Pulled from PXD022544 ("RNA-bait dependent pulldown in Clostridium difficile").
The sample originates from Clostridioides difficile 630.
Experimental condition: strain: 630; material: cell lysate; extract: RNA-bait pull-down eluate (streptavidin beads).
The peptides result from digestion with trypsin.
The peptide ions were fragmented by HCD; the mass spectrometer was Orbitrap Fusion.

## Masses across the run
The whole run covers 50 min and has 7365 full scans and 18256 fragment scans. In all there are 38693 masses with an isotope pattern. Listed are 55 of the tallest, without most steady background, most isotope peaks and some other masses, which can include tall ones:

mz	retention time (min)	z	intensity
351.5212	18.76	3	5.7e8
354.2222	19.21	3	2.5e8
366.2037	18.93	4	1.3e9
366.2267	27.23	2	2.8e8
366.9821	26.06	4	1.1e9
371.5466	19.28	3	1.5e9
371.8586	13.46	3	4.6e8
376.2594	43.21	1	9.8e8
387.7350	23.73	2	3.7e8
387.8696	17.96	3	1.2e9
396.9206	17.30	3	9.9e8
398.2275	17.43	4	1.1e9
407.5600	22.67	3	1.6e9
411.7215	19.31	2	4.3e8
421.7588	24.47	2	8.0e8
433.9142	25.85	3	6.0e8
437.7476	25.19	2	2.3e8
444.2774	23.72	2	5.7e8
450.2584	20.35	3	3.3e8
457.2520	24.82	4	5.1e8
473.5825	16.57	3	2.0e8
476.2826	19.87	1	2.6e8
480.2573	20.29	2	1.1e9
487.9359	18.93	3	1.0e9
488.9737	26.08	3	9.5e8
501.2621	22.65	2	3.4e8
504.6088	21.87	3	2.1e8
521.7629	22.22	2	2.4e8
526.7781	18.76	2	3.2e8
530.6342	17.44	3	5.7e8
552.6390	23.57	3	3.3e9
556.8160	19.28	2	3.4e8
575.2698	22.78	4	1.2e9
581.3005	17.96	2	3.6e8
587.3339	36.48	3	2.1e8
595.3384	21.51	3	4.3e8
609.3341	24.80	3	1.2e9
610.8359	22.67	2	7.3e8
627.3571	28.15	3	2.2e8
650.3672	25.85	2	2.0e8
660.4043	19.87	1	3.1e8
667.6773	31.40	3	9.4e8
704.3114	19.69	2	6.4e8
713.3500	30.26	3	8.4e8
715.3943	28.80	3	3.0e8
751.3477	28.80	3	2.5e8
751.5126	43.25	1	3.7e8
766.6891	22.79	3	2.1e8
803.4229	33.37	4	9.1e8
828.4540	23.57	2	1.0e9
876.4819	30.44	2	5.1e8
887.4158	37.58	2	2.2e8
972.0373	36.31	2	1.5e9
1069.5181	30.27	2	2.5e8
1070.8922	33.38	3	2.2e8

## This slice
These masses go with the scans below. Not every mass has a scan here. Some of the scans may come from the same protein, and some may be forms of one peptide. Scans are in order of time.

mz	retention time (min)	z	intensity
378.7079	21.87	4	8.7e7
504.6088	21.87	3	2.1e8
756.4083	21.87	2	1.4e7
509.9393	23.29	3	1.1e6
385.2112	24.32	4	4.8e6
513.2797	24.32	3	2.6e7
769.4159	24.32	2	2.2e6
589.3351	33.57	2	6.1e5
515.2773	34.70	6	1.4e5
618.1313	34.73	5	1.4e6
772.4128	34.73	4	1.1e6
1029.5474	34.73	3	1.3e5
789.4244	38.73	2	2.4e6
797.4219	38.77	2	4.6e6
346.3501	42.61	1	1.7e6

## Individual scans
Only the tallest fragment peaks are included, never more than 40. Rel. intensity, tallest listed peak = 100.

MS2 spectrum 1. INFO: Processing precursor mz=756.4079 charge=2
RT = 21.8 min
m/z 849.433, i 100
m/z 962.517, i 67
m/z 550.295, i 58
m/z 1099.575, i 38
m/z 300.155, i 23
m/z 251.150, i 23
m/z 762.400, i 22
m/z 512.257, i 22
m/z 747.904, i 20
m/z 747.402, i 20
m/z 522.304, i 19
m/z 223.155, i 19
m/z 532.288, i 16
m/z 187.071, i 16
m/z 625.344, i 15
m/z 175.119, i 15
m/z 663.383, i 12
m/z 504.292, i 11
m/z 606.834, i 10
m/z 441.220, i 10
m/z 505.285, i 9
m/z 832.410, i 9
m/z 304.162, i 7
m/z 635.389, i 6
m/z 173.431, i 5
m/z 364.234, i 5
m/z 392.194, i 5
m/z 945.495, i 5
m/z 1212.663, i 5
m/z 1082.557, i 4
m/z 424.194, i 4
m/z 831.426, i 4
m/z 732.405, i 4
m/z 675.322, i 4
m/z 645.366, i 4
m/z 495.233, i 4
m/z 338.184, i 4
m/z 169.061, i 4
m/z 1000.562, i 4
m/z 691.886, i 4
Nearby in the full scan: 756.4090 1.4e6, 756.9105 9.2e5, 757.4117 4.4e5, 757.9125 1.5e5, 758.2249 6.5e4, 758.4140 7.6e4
Ranking:
1. EGLLHISHIAHER: 99%
From: Polyribonucleotide nucleotidyltransferase (pnp, Q18BI4)
Annotation:
m/z 849.433, i 100, id y_7
m/z 962.517, i 67, id y_8
m/z 550.295, i 58, id b_5
m/z 1099.575, i 38, id y_9
m/z 300.155, i 23, id b_3
m/z 251.150, i 23, id internal-LH
m/z 762.400, i 22, id y_6
m/z 512.257, i 22, id y_4
m/z 747.904, i 20, id p-H2O++ M+1
m/z 747.402, i 20, id p-H2O++
m/z 522.304, i 19, id a_5
m/z 223.155, i 19, id internal-LH-CO
m/z 532.288, i 16, id b_5-H2O
m/z 187.071, i 16, id b_2
m/z 625.344, i 15, id y_5
m/z 175.119, i 15, id y_1
m/z 663.383, i 12, id b_6
m/z 504.292, i 11, id n/a
m/z 606.834, i 10, id y_10++
m/z 441.220, i 10, id y_3
m/z 505.285, i 9, id n/a
m/z 832.410, i 9, id y_7-NH3
m/z 304.162, i 7, id y_2
m/z 635.389, i 6, id a_6
m/z 173.431, i 5, id n/a
m/z 364.234, i 5, id internal-LLH
m/z 392.194, i 5, id n/a
m/z 945.495, i 5, id y_8-NH3
m/z 1212.663, i 5, id y_10
m/z 1082.557, i 4, id y_9-NH3
m/z 424.194, i 4, id y_3-NH3
m/z 831.426, i 4, id y_7-H2O
m/z 732.405, i 4, id b_7-H2O
m/z 675.322, i 4, id n/a
m/z 645.366, i 4, id b_6-H2O
m/z 495.233, i 4, id y_4-NH3
m/z 338.184, i 4, id internal-HIS
m/z 169.061, i 4, id b_2-H2O
m/z 1000.562, i 4, id b_9
m/z 691.886, i 4, id y_12++

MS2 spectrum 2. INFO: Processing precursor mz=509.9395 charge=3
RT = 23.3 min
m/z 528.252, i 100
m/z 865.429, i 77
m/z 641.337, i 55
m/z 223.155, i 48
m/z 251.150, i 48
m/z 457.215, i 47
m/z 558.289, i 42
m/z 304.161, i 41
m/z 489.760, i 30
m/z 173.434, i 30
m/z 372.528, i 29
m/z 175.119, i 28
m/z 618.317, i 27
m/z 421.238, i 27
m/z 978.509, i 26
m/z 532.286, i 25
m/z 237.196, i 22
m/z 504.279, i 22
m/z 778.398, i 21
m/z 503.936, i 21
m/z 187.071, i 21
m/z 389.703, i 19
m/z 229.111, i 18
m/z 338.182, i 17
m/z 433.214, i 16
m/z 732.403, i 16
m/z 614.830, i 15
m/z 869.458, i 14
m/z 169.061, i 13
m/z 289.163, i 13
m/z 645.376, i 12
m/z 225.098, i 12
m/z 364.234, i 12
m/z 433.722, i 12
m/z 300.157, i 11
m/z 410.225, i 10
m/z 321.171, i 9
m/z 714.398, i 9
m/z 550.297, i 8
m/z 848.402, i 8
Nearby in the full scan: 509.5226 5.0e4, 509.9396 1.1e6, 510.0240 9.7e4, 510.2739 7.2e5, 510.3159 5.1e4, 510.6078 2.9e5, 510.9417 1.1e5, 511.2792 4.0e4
Relative to scan 1, this peptide measures about 16.00 Da heavier. Recurring here: scan 1's b_2, b_3, b_5, y_1 and y_2. Moved by the same mass: scan 1's y_3 to 457.215, y_4 to 528.252, y_5 to 641.337, y_6 to 778.398, y_7 to 865.429.
Ranking:
1. EGLLHISHIAH[Oxidation]ER: 90%
From: Polyribonucleotide nucleotidyltransferase (pnp, Q18BI4)
Annotation:
m/z 528.252, i 100, id y_4
m/z 865.429, i 77, id y_7
m/z 641.337, i 55, id y_5
m/z 223.155, i 48, id internal-LH-CO
m/z 251.150, i 48, id internal-LH
m/z 457.215, i 47, id y_3
m/z 558.289, i 42, id y_9++
m/z 304.161, i 41, id y_2
m/z 489.760, i 30, id y_8++
m/z 173.434, i 30, id n/a
m/z 372.528, i 29, id n/a
m/z 175.119, i 28, id y_1
m/z 618.317, i 27, id n/a
m/z 421.238, i 27, id n/a
m/z 978.509, i 26, id y_8
m/z 532.286, i 25, id b_5-H2O
m/z 237.196, i 22, id n/a
m/z 504.279, i 22, id n/a
m/z 778.398, i 21, id y_6
m/z 503.936, i 21, id p-H2O+++
m/z 187.071, i 21, id b_2
m/z 389.703, i 19, id y_6++
m/z 229.111, i 18, id y_3++
m/z 338.182, i 17, id internal-HIS
m/z 433.214, i 16, id y_7++
m/z 732.403, i 16, id b_7-H2O
m/z 614.830, i 15, id y_10++
m/z 869.458, i 14, id b_8-H2O
m/z 169.061, i 13, id b_2-H2O
m/z 289.163, i 13, id n/a
m/z 645.376, i 12, id b_6-H2O
m/z 225.098, i 12, id internal-SH
m/z 364.234, i 12, id internal-LLH
m/z 433.722, i 12, id n/a
m/z 300.157, i 11, id b_3
m/z 410.225, i 10, id y_10+++
m/z 321.171, i 9, id y_5++
m/z 714.398, i 9, id n/a
m/z 550.297, i 8, id b_5
m/z 848.402, i 8, id y_7-NH3

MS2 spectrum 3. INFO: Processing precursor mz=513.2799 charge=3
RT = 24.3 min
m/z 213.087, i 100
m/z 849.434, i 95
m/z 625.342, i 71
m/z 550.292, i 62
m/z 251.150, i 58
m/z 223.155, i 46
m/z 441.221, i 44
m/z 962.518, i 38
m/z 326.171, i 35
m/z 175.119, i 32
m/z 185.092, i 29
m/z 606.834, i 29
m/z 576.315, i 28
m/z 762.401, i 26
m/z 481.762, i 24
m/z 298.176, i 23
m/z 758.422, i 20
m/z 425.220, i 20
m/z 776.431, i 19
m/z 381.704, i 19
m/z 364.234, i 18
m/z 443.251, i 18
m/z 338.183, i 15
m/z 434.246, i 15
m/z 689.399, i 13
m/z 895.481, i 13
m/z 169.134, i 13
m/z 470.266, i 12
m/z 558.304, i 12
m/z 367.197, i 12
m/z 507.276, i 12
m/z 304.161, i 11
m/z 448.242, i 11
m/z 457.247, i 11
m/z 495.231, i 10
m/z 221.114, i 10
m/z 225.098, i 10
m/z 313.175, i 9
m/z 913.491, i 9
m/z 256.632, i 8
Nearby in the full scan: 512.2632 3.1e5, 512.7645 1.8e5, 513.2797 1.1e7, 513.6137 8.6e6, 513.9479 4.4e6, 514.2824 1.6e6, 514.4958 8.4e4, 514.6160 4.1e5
Compared with scan 1, the neutral mass is about 26.02 Da heavier. The peaks in common include that scan's y_1, y_2, y_3, y_5, y_6, y_7, y_8 and y_10++. Moved by the same mass: scan 1's b_2 to 213.087, b_3 to 326.171, b_5 to 576.315, b_6 to 689.399.
Ranking:
1. [Delta:H(2)C(2)]-EGLLHISHIAHER: 90%
From: Polyribonucleotide nucleotidyltransferase (pnp, Q18BI4)
Annotation:
m/z 213.087, i 100, id b_2
m/z 849.434, i 95, id y_7
m/z 625.342, i 71, id y_5
m/z 550.292, i 62, id y_9++
m/z 251.150, i 58, id internal-LH
m/z 223.155, i 46, id internal-LH-CO
m/z 441.221, i 44, id y_3
m/z 962.518, i 38, id y_8
m/z 326.171, i 35, id b_3
m/z 175.119, i 32, id y_1
m/z 185.092, i 29, id a_2
m/z 606.834, i 29, id y_10++
m/z 576.315, i 28, id b_5
m/z 762.401, i 26, id y_6
m/z 481.762, i 24, id y_8++
m/z 298.176, i 23, id a_3
m/z 758.422, i 20, id b_7-H2O
m/z 425.220, i 20, id y_7++
m/z 776.431, i 19, id b_7
m/z 381.704, i 19, id y_6++
m/z 364.234, i 18, id internal-LLH
m/z 443.251, i 18, id n/a
m/z 338.183, i 15, id internal-HIS
m/z 434.246, i 15, id n/a
m/z 689.399, i 13, id b_6
m/z 895.481, i 13, id b_8-H2O
m/z 169.134, i 13, id n/a
m/z 470.266, i 12, id n/a
m/z 558.304, i 12, id b_5-H2O
m/z 367.197, i 12, id n/a
m/z 507.276, i 12, id p-H2O+++
m/z 304.161, i 11, id y_2
m/z 448.242, i 11, id b_8-H2O++
m/z 457.247, i 11, id b_8++
m/z 495.231, i 10, id y_4-NH3
m/z 221.114, i 10, id y_3++
m/z 225.098, i 10, id internal-SH
m/z 313.175, i 9, id y_5++
m/z 913.491, i 9, id b_8
m/z 256.632, i 8, id y_4++

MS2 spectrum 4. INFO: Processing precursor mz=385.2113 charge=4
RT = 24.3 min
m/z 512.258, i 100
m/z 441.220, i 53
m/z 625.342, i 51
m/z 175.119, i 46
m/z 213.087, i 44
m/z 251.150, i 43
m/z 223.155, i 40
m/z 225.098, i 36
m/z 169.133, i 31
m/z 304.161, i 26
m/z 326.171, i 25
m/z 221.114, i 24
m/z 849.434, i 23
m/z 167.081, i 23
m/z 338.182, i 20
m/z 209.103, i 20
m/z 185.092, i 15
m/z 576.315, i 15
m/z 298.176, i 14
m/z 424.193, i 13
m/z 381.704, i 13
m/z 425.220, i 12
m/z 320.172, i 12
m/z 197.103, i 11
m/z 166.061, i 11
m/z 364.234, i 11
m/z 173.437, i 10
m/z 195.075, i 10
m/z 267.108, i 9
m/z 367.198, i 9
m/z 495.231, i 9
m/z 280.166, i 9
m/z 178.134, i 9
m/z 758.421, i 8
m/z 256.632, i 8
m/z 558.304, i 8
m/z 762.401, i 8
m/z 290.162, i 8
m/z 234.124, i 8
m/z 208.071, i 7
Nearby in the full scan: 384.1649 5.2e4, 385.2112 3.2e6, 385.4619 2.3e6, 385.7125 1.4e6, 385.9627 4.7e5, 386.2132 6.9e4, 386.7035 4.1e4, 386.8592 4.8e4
Same neutral mass as scan 3, at another charge and at about the same time. Shared peaks include that scan's y_3, y_3++, y_4++, y_5, y_6, y_6++, y_7 and y_7++.
Ranking:
1. [Delta:H(2)C(2)]-EGLLHISHIAHER: 90%
From: Polyribonucleotide nucleotidyltransferase (pnp, Q18BI4)
Annotation:
m/z 512.258, i 100, id y_4
m/z 441.220, i 53, id y_3
m/z 625.342, i 51, id y_5
m/z 175.119, i 46, id y_1
m/z 213.087, i 44, id b_2
m/z 251.150, i 43, id internal-LH
m/z 223.155, i 40, id internal-LH-CO
m/z 225.098, i 36, id internal-SH
m/z 169.133, i 31, id n/a
m/z 304.161, i 26, id y_2
m/z 326.171, i 25, id b_3
m/z 221.114, i 24, id y_3++
m/z 849.434, i 23, id y_7
m/z 167.081, i 23, id n/a
m/z 338.182, i 20, id internal-HIS
m/z 209.103, i 20, id internal-AH
m/z 185.092, i 15, id a_2
m/z 576.315, i 15, id b_5
m/z 298.176, i 14, id a_3
m/z 424.193, i 13, id y_3-NH3
m/z 381.704, i 13, id y_6++
m/z 425.220, i 12, id y_7++
m/z 320.172, i 12, id internal-HIS-H2O
m/z 197.103, i 11, id internal-SH-CO
m/z 166.061, i 11, id n/a
m/z 364.234, i 11, id internal-LLH
m/z 173.437, i 10, id n/a
m/z 195.075, i 10, id b_2-H2O
m/z 267.108, i 9, id internal-HE
m/z 367.198, i 9, id y_9+++
m/z 495.231, i 9, id y_4-NH3
m/z 280.166, i 9, id n/a
m/z 178.134, i 9, id n/a
m/z 758.421, i 8, id b_7-H2O
m/z 256.632, i 8, id y_4++
m/z 558.304, i 8, id b_5-H2O
m/z 762.401, i 8, id y_6
m/z 290.162, i 8, id n/a
m/z 234.124, i 8, id n/a
m/z 208.071, i 7, id n/a

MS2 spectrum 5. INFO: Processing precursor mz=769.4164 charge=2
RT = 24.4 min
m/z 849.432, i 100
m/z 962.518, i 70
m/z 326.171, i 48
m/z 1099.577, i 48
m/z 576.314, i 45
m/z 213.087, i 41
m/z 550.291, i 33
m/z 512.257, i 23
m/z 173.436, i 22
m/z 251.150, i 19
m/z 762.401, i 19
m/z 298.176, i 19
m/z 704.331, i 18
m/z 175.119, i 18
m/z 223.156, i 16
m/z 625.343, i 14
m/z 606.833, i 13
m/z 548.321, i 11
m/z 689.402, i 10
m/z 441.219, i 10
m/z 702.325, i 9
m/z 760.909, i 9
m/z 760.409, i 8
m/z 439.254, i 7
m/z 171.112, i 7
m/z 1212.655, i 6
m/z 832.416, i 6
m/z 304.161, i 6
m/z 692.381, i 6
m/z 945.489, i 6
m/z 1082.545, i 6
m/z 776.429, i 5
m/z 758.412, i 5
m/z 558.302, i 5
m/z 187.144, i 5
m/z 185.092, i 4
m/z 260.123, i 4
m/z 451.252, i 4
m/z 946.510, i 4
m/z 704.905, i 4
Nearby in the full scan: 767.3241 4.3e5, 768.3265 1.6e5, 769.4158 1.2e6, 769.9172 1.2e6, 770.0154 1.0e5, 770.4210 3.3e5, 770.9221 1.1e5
The same neutral mass as scan 3, in a different charge state and at about the same time. Recurring here: scan 3's y_2, y_3, y_5, y_6, y_7, y_8, y_9++ and y_10++.
Ranking:
1. [Delta:H(2)C(2)]-EGLLHISHIAHER: 90%
From: Polyribonucleotide nucleotidyltransferase (pnp, Q18BI4)
Annotation:
m/z 849.432, i 100, id y_7
m/z 962.518, i 70, id y_8
m/z 326.171, i 48, id b_3
m/z 1099.577, i 48, id y_9
m/z 576.314, i 45, id b_5
m/z 213.087, i 41, id b_2
m/z 550.291, i 33, id y_9++
m/z 512.257, i 23, id y_4
m/z 173.436, i 22, id n/a
m/z 251.150, i 19, id internal-LH
m/z 762.401, i 19, id y_6
m/z 298.176, i 19, id a_3
m/z 704.331, i 18, id n/a
m/z 175.119, i 18, id y_1
m/z 223.156, i 16, id internal-LH-CO
m/z 625.343, i 14, id y_5
m/z 606.833, i 13, id y_10++
m/z 548.321, i 11, id a_5
m/z 689.402, i 10, id b_6
m/z 441.219, i 10, id y_3
m/z 702.325, i 9, id n/a
m/z 760.909, i 9, id p-NH3++
m/z 760.409, i 8, id p-H2O++
m/z 439.254, i 7, id b_4
m/z 171.112, i 7, id internal-GL
m/z 1212.655, i 6, id y_10
m/z 832.416, i 6, id n/a
m/z 304.161, i 6, id y_2
m/z 692.381, i 6, id n/a
m/z 945.489, i 6, id y_8-NH3
m/z 1082.545, i 6, id y_9-NH3
m/z 776.429, i 5, id b_7
m/z 758.412, i 5, id b_7-H2O
m/z 558.302, i 5, id b_5-H2O
m/z 187.144, i 5, id n/a
m/z 185.092, i 4, id a_2
m/z 260.123, i 4, id n/a
m/z 451.252, i 4, id n/a
m/z 946.510, i 4, id n/a
m/z 704.905, i 4, id n/a

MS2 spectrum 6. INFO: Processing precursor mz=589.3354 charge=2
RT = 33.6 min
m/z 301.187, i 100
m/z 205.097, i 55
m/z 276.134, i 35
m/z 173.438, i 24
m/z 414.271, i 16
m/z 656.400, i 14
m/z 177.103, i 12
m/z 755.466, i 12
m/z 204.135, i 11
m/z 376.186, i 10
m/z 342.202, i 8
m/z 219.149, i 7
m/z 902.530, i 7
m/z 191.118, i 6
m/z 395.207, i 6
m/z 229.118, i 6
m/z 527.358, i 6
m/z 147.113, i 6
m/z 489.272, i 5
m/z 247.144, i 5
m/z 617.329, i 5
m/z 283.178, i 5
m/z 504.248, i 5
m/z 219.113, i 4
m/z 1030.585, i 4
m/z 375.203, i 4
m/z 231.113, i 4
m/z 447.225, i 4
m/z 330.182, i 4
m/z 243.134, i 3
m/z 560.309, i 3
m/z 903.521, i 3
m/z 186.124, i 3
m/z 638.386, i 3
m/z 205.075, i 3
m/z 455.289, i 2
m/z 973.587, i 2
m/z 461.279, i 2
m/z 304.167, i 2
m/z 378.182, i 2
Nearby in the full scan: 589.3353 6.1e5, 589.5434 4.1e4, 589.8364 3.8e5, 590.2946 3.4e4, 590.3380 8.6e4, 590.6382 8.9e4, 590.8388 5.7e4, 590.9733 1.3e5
Ranking:
1. FGAFVEILPGK: 99%
From: Polyribonucleotide nucleotidyltransferase (pnp, Q18BI4)
Annotation:
m/z 301.187, i 100, id y_3
m/z 205.097, i 55, id b_2
m/z 276.134, i 35, id b_3
m/z 173.438, i 24, id n/a
m/z 414.271, i 16, id y_4
m/z 656.400, i 14, id y_6
m/z 177.103, i 12, id a_2
m/z 755.466, i 12, id y_7
m/z 204.135, i 11, id y_2
m/z 376.186, i 10, id internal-FVE
m/z 342.202, i 8, id internal-VEI
m/z 219.149, i 7, id internal-FV-CO
m/z 902.530, i 7, id y_8
m/z 191.118, i 6, id internal-AF-CO
m/z 395.207, i 6, id n/a
m/z 229.118, i 6, id internal-VE
m/z 527.358, i 6, id y_5
m/z 147.113, i 6, id y_1
m/z 489.272, i 5, id internal-FVEI
m/z 247.144, i 5, id internal-FV
m/z 617.329, i 5, id n/a
m/z 283.178, i 5, id y_3-H2O
m/z 504.248, i 5, id n/a
m/z 219.113, i 4, id internal-AF
m/z 1030.585, i 4, id y_10
m/z 375.203, i 4, id internal-GAFV
m/z 231.113, i 4, id n/a
m/z 447.225, i 4, id internal-AFVE
m/z 330.182, i 4, id n/a
m/z 243.134, i 3, id internal-EI
m/z 560.309, i 3, id n/a
m/z 903.521, i 3, id n/a
m/z 186.124, i 3, id y_2-H2O
m/z 638.386, i 3, id y_6-H2O
m/z 205.075, i 3, id n/a
m/z 455.289, i 2, id internal-VEIL
m/z 973.587, i 2, id n/a
m/z 461.279, i 2, id n/a
m/z 304.167, i 2, id n/a
m/z 378.182, i 2, id n/a

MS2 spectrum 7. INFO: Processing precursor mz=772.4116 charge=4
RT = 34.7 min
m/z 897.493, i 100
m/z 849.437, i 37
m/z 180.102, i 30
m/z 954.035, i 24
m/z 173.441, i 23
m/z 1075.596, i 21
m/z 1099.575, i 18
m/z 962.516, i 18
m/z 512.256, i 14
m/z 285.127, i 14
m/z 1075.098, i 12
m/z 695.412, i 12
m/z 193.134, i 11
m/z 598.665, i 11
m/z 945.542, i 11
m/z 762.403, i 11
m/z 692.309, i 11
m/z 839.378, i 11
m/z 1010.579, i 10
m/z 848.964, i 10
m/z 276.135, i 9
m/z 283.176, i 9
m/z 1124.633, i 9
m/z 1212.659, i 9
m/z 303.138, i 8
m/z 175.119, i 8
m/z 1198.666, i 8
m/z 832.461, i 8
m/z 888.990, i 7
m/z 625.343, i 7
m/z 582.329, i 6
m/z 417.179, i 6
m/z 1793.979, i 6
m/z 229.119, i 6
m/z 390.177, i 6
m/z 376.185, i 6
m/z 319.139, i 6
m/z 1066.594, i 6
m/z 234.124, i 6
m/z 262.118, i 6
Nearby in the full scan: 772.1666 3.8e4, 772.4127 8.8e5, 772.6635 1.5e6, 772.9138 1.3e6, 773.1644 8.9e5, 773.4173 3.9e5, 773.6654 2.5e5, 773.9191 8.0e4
Against scan 1, the neutral mass is about 1574.82 Da heavier. Recurring here: scan 1's y_1, y_4, y_5, y_6, y_7, y_8, y_9 and y_10.
Ranking:
1. [Acetyl]-IM[Oxidation]NFGAFVEILPGKEGLLHISHIAHER: 85%
From: Polyribonucleotide nucleotidyltransferase (pnp, Q18BI4)
Annotation:
m/z 897.493, i 100, id y_16++
m/z 849.437, i 37, id y_7
m/z 180.102, i 30, id n/a
m/z 954.035, i 24, id y_17++
m/z 173.441, i 23, id n/a
m/z 1075.596, i 21, id y_19++ M+1
m/z 1099.575, i 18, id y_9
m/z 962.516, i 18, id y_8
m/z 512.256, i 14, id y_4
m/z 285.127, i 14, id b_2-H2O
m/z 1075.098, i 12, id y_19++
m/z 695.412, i 12, id n/a
m/z 193.134, i 11, id n/a
m/z 598.665, i 11, id y_16+++
m/z 945.542, i 11, id n/a
m/z 762.403, i 11, id y_6
m/z 692.309, i 11, id b_6
m/z 839.378, i 11, id b_7
m/z 1010.579, i 10, id y_18++
m/z 848.964, i 10, id y_15++
m/z 276.135, i 9, id internal-FGA
m/z 283.176, i 9, id internal-PGK
m/z 1124.633, i 9, id y_20++
m/z 1212.659, i 9, id y_10
m/z 303.138, i 8, id b_2
m/z 175.119, i 8, id y_1
m/z 1198.666, i 8, id n/a
m/z 832.461, i 8, id n/a
m/z 888.990, i 7, id n/a
m/z 625.343, i 7, id y_5
m/z 582.329, i 6, id internal-PGKEGL
m/z 417.179, i 6, id b_3
m/z 1793.979, i 6, id y_16
m/z 229.119, i 6, id internal-VE
m/z 390.177, i 6, id internal-NFGA
m/z 376.185, i 6, id internal-FVE
m/z 319.139, i 6, id internal-NFG
m/z 1066.594, i 6, id y_19-NH3++
m/z 234.124, i 6, id internal-NF-CO
m/z 262.118, i 6, id internal-NF

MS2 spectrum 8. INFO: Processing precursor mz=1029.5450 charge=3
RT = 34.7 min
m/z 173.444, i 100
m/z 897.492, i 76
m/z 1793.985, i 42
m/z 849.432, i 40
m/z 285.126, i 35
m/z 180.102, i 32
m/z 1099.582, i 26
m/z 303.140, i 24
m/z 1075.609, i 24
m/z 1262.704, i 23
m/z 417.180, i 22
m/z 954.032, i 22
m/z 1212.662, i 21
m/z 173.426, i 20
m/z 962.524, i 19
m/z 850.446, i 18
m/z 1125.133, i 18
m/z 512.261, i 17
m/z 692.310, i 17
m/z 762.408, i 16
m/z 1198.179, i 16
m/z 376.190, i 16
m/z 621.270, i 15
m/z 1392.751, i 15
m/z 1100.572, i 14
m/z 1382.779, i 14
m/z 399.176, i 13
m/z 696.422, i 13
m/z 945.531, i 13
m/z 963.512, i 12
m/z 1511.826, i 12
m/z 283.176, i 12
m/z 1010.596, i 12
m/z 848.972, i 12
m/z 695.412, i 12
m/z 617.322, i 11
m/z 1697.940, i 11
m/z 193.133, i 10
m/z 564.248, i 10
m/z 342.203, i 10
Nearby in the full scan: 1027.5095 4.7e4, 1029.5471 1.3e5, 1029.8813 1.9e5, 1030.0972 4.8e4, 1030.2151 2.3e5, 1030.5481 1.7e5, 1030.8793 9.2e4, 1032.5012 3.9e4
Same neutral mass as scan 7, at another charge and at about the same time. Shared peaks include that scan's y_8, y_9, y_10, y_15++, y_16, y_16++, y_17++ and y_18++.
Ranking:
1. [Acetyl]-IM[Oxidation]NFGAFVEILPGKEGLLHISHIAHER: 90%
From: Polyribonucleotide nucleotidyltransferase (pnp, Q18BI4)
Annotation:
m/z 173.444, i 100, id n/a
m/z 897.492, i 76, id y_16++
m/z 1793.985, i 42, id y_16
m/z 849.432, i 40, id y_7
m/z 285.126, i 35, id b_2-H2O
m/z 180.102, i 32, id n/a
m/z 1099.582, i 26, id y_9
m/z 303.140, i 24, id b_2
m/z 1075.609, i 24, id n/a
m/z 1262.704, i 23, id n/a
m/z 417.180, i 22, id b_3
m/z 954.032, i 22, id y_17++
m/z 1212.662, i 21, id y_10
m/z 173.426, i 20, id n/a
m/z 962.524, i 19, id y_8
m/z 850.446, i 18, id n/a
m/z 1125.133, i 18, id n/a
m/z 512.261, i 17, id y_4
m/z 692.310, i 17, id b_6
m/z 762.408, i 16, id y_6
m/z 1198.179, i 16, id y_21++
m/z 376.190, i 16, id internal-FVE
m/z 621.270, i 15, id b_5
m/z 1392.751, i 15, id y_25++
m/z 1100.572, i 14, id n/a
m/z 1382.779, i 14, id y_12
m/z 399.176, i 13, id b_3-H2O
m/z 696.422, i 13, id n/a
m/z 945.531, i 13, id y_17-NH3++
m/z 963.512, i 12, id n/a
m/z 1511.826, i 12, id y_13
m/z 283.176, i 12, id internal-PGK
m/z 1010.596, i 12, id y_18++
m/z 848.972, i 12, id y_15++
m/z 695.412, i 12, id n/a
m/z 617.322, i 11, id n/a
m/z 1697.940, i 11, id n/a
m/z 193.133, i 10, id n/a
m/z 564.248, i 10, id b_4
m/z 342.203, i 10, id internal-VEI

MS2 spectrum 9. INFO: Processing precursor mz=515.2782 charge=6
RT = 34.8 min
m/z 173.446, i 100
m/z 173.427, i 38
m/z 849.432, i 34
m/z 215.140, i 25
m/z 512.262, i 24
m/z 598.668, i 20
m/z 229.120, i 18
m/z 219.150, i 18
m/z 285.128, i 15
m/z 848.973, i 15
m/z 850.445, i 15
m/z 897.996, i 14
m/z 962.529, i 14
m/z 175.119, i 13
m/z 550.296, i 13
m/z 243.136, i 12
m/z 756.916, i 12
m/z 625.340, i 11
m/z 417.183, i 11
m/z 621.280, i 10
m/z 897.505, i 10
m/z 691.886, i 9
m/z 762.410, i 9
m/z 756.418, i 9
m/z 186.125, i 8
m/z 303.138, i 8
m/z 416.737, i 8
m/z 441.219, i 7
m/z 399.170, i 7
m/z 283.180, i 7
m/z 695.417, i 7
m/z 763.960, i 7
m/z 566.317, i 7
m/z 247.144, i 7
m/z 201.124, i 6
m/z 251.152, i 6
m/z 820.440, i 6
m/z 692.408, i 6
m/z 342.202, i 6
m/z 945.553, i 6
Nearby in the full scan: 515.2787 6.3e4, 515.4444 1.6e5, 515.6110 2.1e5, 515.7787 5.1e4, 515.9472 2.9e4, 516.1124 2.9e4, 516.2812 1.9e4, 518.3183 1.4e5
Same neutral mass as scan 7, at another charge and at about the same time. The peaks in common include scan 7's y_4, y_5, y_6, y_7, y_8, y_15++, y_16++ and y_16+++.
Ranking:
1. [Acetyl]-IM[Oxidation]NFGAFVEILPGKEGLLHISHIAHER: 90%
From: Polyribonucleotide nucleotidyltransferase (pnp, Q18BI4)
Annotation:
m/z 173.446, i 100, id n/a
m/z 173.427, i 38, id n/a
m/z 849.432, i 34, id y_7
m/z 215.140, i 25, id internal-EI-CO
m/z 512.262, i 24, id y_4
m/z 598.668, i 20, id y_16+++
m/z 229.120, i 18, id internal-VE
m/z 219.150, i 18, id internal-FV-CO
m/z 285.128, i 15, id b_2-H2O
m/z 848.973, i 15, id y_15++
m/z 850.445, i 15, id n/a
m/z 897.996, i 14, id n/a
m/z 962.529, i 14, id y_8
m/z 175.119, i 13, id y_1
m/z 550.296, i 13, id y_9++
m/z 243.136, i 12, id internal-EI
m/z 756.916, i 12, id y_13++ M+1
m/z 625.340, i 11, id y_5
m/z 417.183, i 11, id b_3
m/z 621.280, i 10, id b_5
m/z 897.505, i 10, id y_16++
m/z 691.886, i 9, id y_12++
m/z 762.410, i 9, id y_6
m/z 756.418, i 9, id y_13++
m/z 186.125, i 8, id internal-GK
m/z 303.138, i 8, id b_2
m/z 416.737, i 8, id n/a
m/z 441.219, i 7, id y_3
m/z 399.170, i 7, id b_3-H2O
m/z 283.180, i 7, id internal-PGK
m/z 695.417, i 7, id n/a
m/z 763.960, i 7, id n/a
m/z 566.317, i 7, id y_15+++
m/z 247.144, i 7, id internal-FV
m/z 201.124, i 6, id internal-IS
m/z 251.152, i 6, id internal-LH
m/z 820.440, i 6, id y_14++
m/z 692.408, i 6, id n/a
m/z 342.202, i 6, id internal-VEI
m/z 945.553, i 6, id n/a

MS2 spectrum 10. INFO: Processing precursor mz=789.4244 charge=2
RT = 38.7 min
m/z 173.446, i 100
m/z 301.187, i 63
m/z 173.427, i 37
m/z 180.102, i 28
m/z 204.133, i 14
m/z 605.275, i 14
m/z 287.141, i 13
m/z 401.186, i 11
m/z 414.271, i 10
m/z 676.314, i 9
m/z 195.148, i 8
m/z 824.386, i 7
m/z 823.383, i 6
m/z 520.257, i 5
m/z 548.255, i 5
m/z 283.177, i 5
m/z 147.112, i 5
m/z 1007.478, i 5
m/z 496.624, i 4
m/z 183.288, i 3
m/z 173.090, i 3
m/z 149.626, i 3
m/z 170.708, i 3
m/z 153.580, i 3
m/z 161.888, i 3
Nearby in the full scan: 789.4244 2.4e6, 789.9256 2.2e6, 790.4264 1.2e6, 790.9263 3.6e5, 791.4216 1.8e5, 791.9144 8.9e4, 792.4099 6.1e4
Relative to scan 6, the neutral mass is about 400.18 Da heavier. Recurring here: scan 6's y_1, y_2, y_3 and y_4. Moved by the same mass: scan 6's b_2 to 605.275 (b_5 here), b_3 to 676.314 (b_6 here).
Ranking:
1. [Acetyl]-IMNFGAFVEILPGK: 90%
From: Polyribonucleotide nucleotidyltransferase (pnp, Q18BI4)
Annotation:
m/z 173.446, i 100, id n/a
m/z 301.187, i 63, id y_3
m/z 173.427, i 37, id n/a
m/z 180.102, i 28, id n/a
m/z 204.133, i 14, id y_2
m/z 605.275, i 14, id b_5
m/z 287.141, i 13, id b_2
m/z 401.186, i 11, id b_3
m/z 414.271, i 10, id y_4
m/z 676.314, i 9, id b_6
m/z 195.148, i 8, id n/a
m/z 824.386, i 7, id n/a
m/z 823.383, i 6, id b_7
m/z 520.257, i 5, id a_4
m/z 548.255, i 5, id b_4
m/z 283.177, i 5, id y_3-H2O
m/z 147.112, i 5, id y_1
m/z 1007.478, i 5, id n/a
m/z 496.624, i 4, id n/a
m/z 183.288, i 3, id n/a
m/z 173.090, i 3, id n/a
m/z 149.626, i 3, id n/a
m/z 170.708, i 3, id n/a
m/z 153.580, i 3, id n/a
m/z 161.888, i 3, id n/a

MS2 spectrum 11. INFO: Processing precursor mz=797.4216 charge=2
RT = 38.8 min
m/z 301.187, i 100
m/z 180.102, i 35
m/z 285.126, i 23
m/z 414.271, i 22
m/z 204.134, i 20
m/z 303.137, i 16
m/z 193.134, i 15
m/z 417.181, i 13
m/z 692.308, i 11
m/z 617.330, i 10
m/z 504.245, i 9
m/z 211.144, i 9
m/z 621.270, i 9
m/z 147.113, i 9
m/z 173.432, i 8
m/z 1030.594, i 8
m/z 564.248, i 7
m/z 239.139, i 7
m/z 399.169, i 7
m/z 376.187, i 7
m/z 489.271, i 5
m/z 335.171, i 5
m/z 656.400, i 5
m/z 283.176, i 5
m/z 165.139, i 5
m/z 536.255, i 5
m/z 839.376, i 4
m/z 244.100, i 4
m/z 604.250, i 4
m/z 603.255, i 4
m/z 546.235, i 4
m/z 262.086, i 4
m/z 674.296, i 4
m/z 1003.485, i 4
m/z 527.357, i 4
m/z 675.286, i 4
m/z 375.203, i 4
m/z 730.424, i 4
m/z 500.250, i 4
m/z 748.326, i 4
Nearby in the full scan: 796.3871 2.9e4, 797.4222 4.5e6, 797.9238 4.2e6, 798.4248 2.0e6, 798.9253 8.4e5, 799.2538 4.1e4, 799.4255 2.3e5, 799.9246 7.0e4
Relative to scan 10, this peptide measures about 15.99 Da heavier. The peaks in common include that scan's y_1, y_2, y_3 and y_4. Shifted by that mass: scan 10's b_2 to 303.137, b_3 to 417.181, b_4 to 564.248, b_5 to 621.270, b_6 to 692.308.
Ranking:
1. [Acetyl]-IM[Oxidation]NFGAFVEILPGK: 85%
From: Polyribonucleotide nucleotidyltransferase (pnp, Q18BI4)
Annotation:
m/z 301.187, i 100, id y_3
m/z 180.102, i 35, id n/a
m/z 285.126, i 23, id b_2-H2O
m/z 414.271, i 22, id y_4
m/z 204.134, i 20, id y_2
m/z 303.137, i 16, id b_2
m/z 193.134, i 15, id n/a
m/z 417.181, i 13, id b_3
m/z 692.308, i 11, id b_6
m/z 617.330, i 10, id n/a
m/z 504.245, i 9, id n/a
m/z 211.144, i 9, id internal-LP
m/z 621.270, i 9, id b_5
m/z 147.113, i 9, id y_1
m/z 173.432, i 8, id n/a
m/z 1030.594, i 8, id y_10
m/z 564.248, i 7, id b_4
m/z 239.139, i 7, id b_2-CH4SO
m/z 399.169, i 7, id b_3-H2O
m/z 376.187, i 7, id internal-FVE
m/z 489.271, i 5, id internal-FVEI
m/z 335.171, i 5, id n/a
m/z 656.400, i 5, id y_6
m/z 283.176, i 5, id y_3-H2O
m/z 165.139, i 5, id n/a
m/z 536.255, i 5, id a_4
m/z 839.376, i 4, id b_7
m/z 244.100, i 4, id n/a
m/z 604.250, i 4, id b_5-NH3
m/z 603.255, i 4, id b_5-H2O
m/z 546.235, i 4, id b_4-H2O
m/z 262.086, i 4, id internal-M[Oxidation]N
m/z 674.296, i 4, id b_6-H2O
m/z 1003.485, i 4, id b_9-CH4SO
m/z 527.357, i 4, id y_5
m/z 675.286, i 4, id b_6-NH3
m/z 375.203, i 4, id internal-GAFV
m/z 730.424, i 4, id n/a
m/z 500.250, i 4, id b_4-CH4SO
m/z 748.326, i 4, id n/a

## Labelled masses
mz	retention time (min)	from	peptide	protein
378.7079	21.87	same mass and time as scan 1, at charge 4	EGLLHISHIAHER	pnp
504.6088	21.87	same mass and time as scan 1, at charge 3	EGLLHISHIAHER	pnp
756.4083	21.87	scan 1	EGLLHISHIAHER	pnp
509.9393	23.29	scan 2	EGLLHISHIAH[Oxidation]ER	pnp
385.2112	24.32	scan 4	[Delta:H(2)C(2)]-EGLLHISHIAHER	pnp
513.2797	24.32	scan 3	[Delta:H(2)C(2)]-EGLLHISHIAHER	pnp
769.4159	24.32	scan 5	[Delta:H(2)C(2)]-EGLLHISHIAHER	pnp
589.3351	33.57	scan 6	FGAFVEILPGK	pnp
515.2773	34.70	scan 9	[Acetyl]-IM[Oxidation]NFGAFVEILPGKEGLLHISHIAHER	pnp
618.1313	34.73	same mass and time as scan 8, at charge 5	[Acetyl]-IM[Oxidation]NFGAFVEILPGKEGLLHISHIAHER	pnp
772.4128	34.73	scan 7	[Acetyl]-IM[Oxidation]NFGAFVEILPGKEGLLHISHIAHER	pnp
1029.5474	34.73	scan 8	[Acetyl]-IM[Oxidation]NFGAFVEILPGKEGLLHISHIAHER	pnp
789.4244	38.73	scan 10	[Acetyl]-IMNFGAFVEILPGK	pnp
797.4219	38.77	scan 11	[Acetyl]-IM[Oxidation]NFGAFVEILPGK	pnp
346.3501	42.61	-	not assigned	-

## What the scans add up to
- Scans 1, 2, 3, 4, 5, 6, 7, 8, 9, 10 and 11: 4 peptides of Polyribonucleotide nucleotidyltransferase (pnp, Q18BI4). These scans cover residues 634-660 of its 703 residues.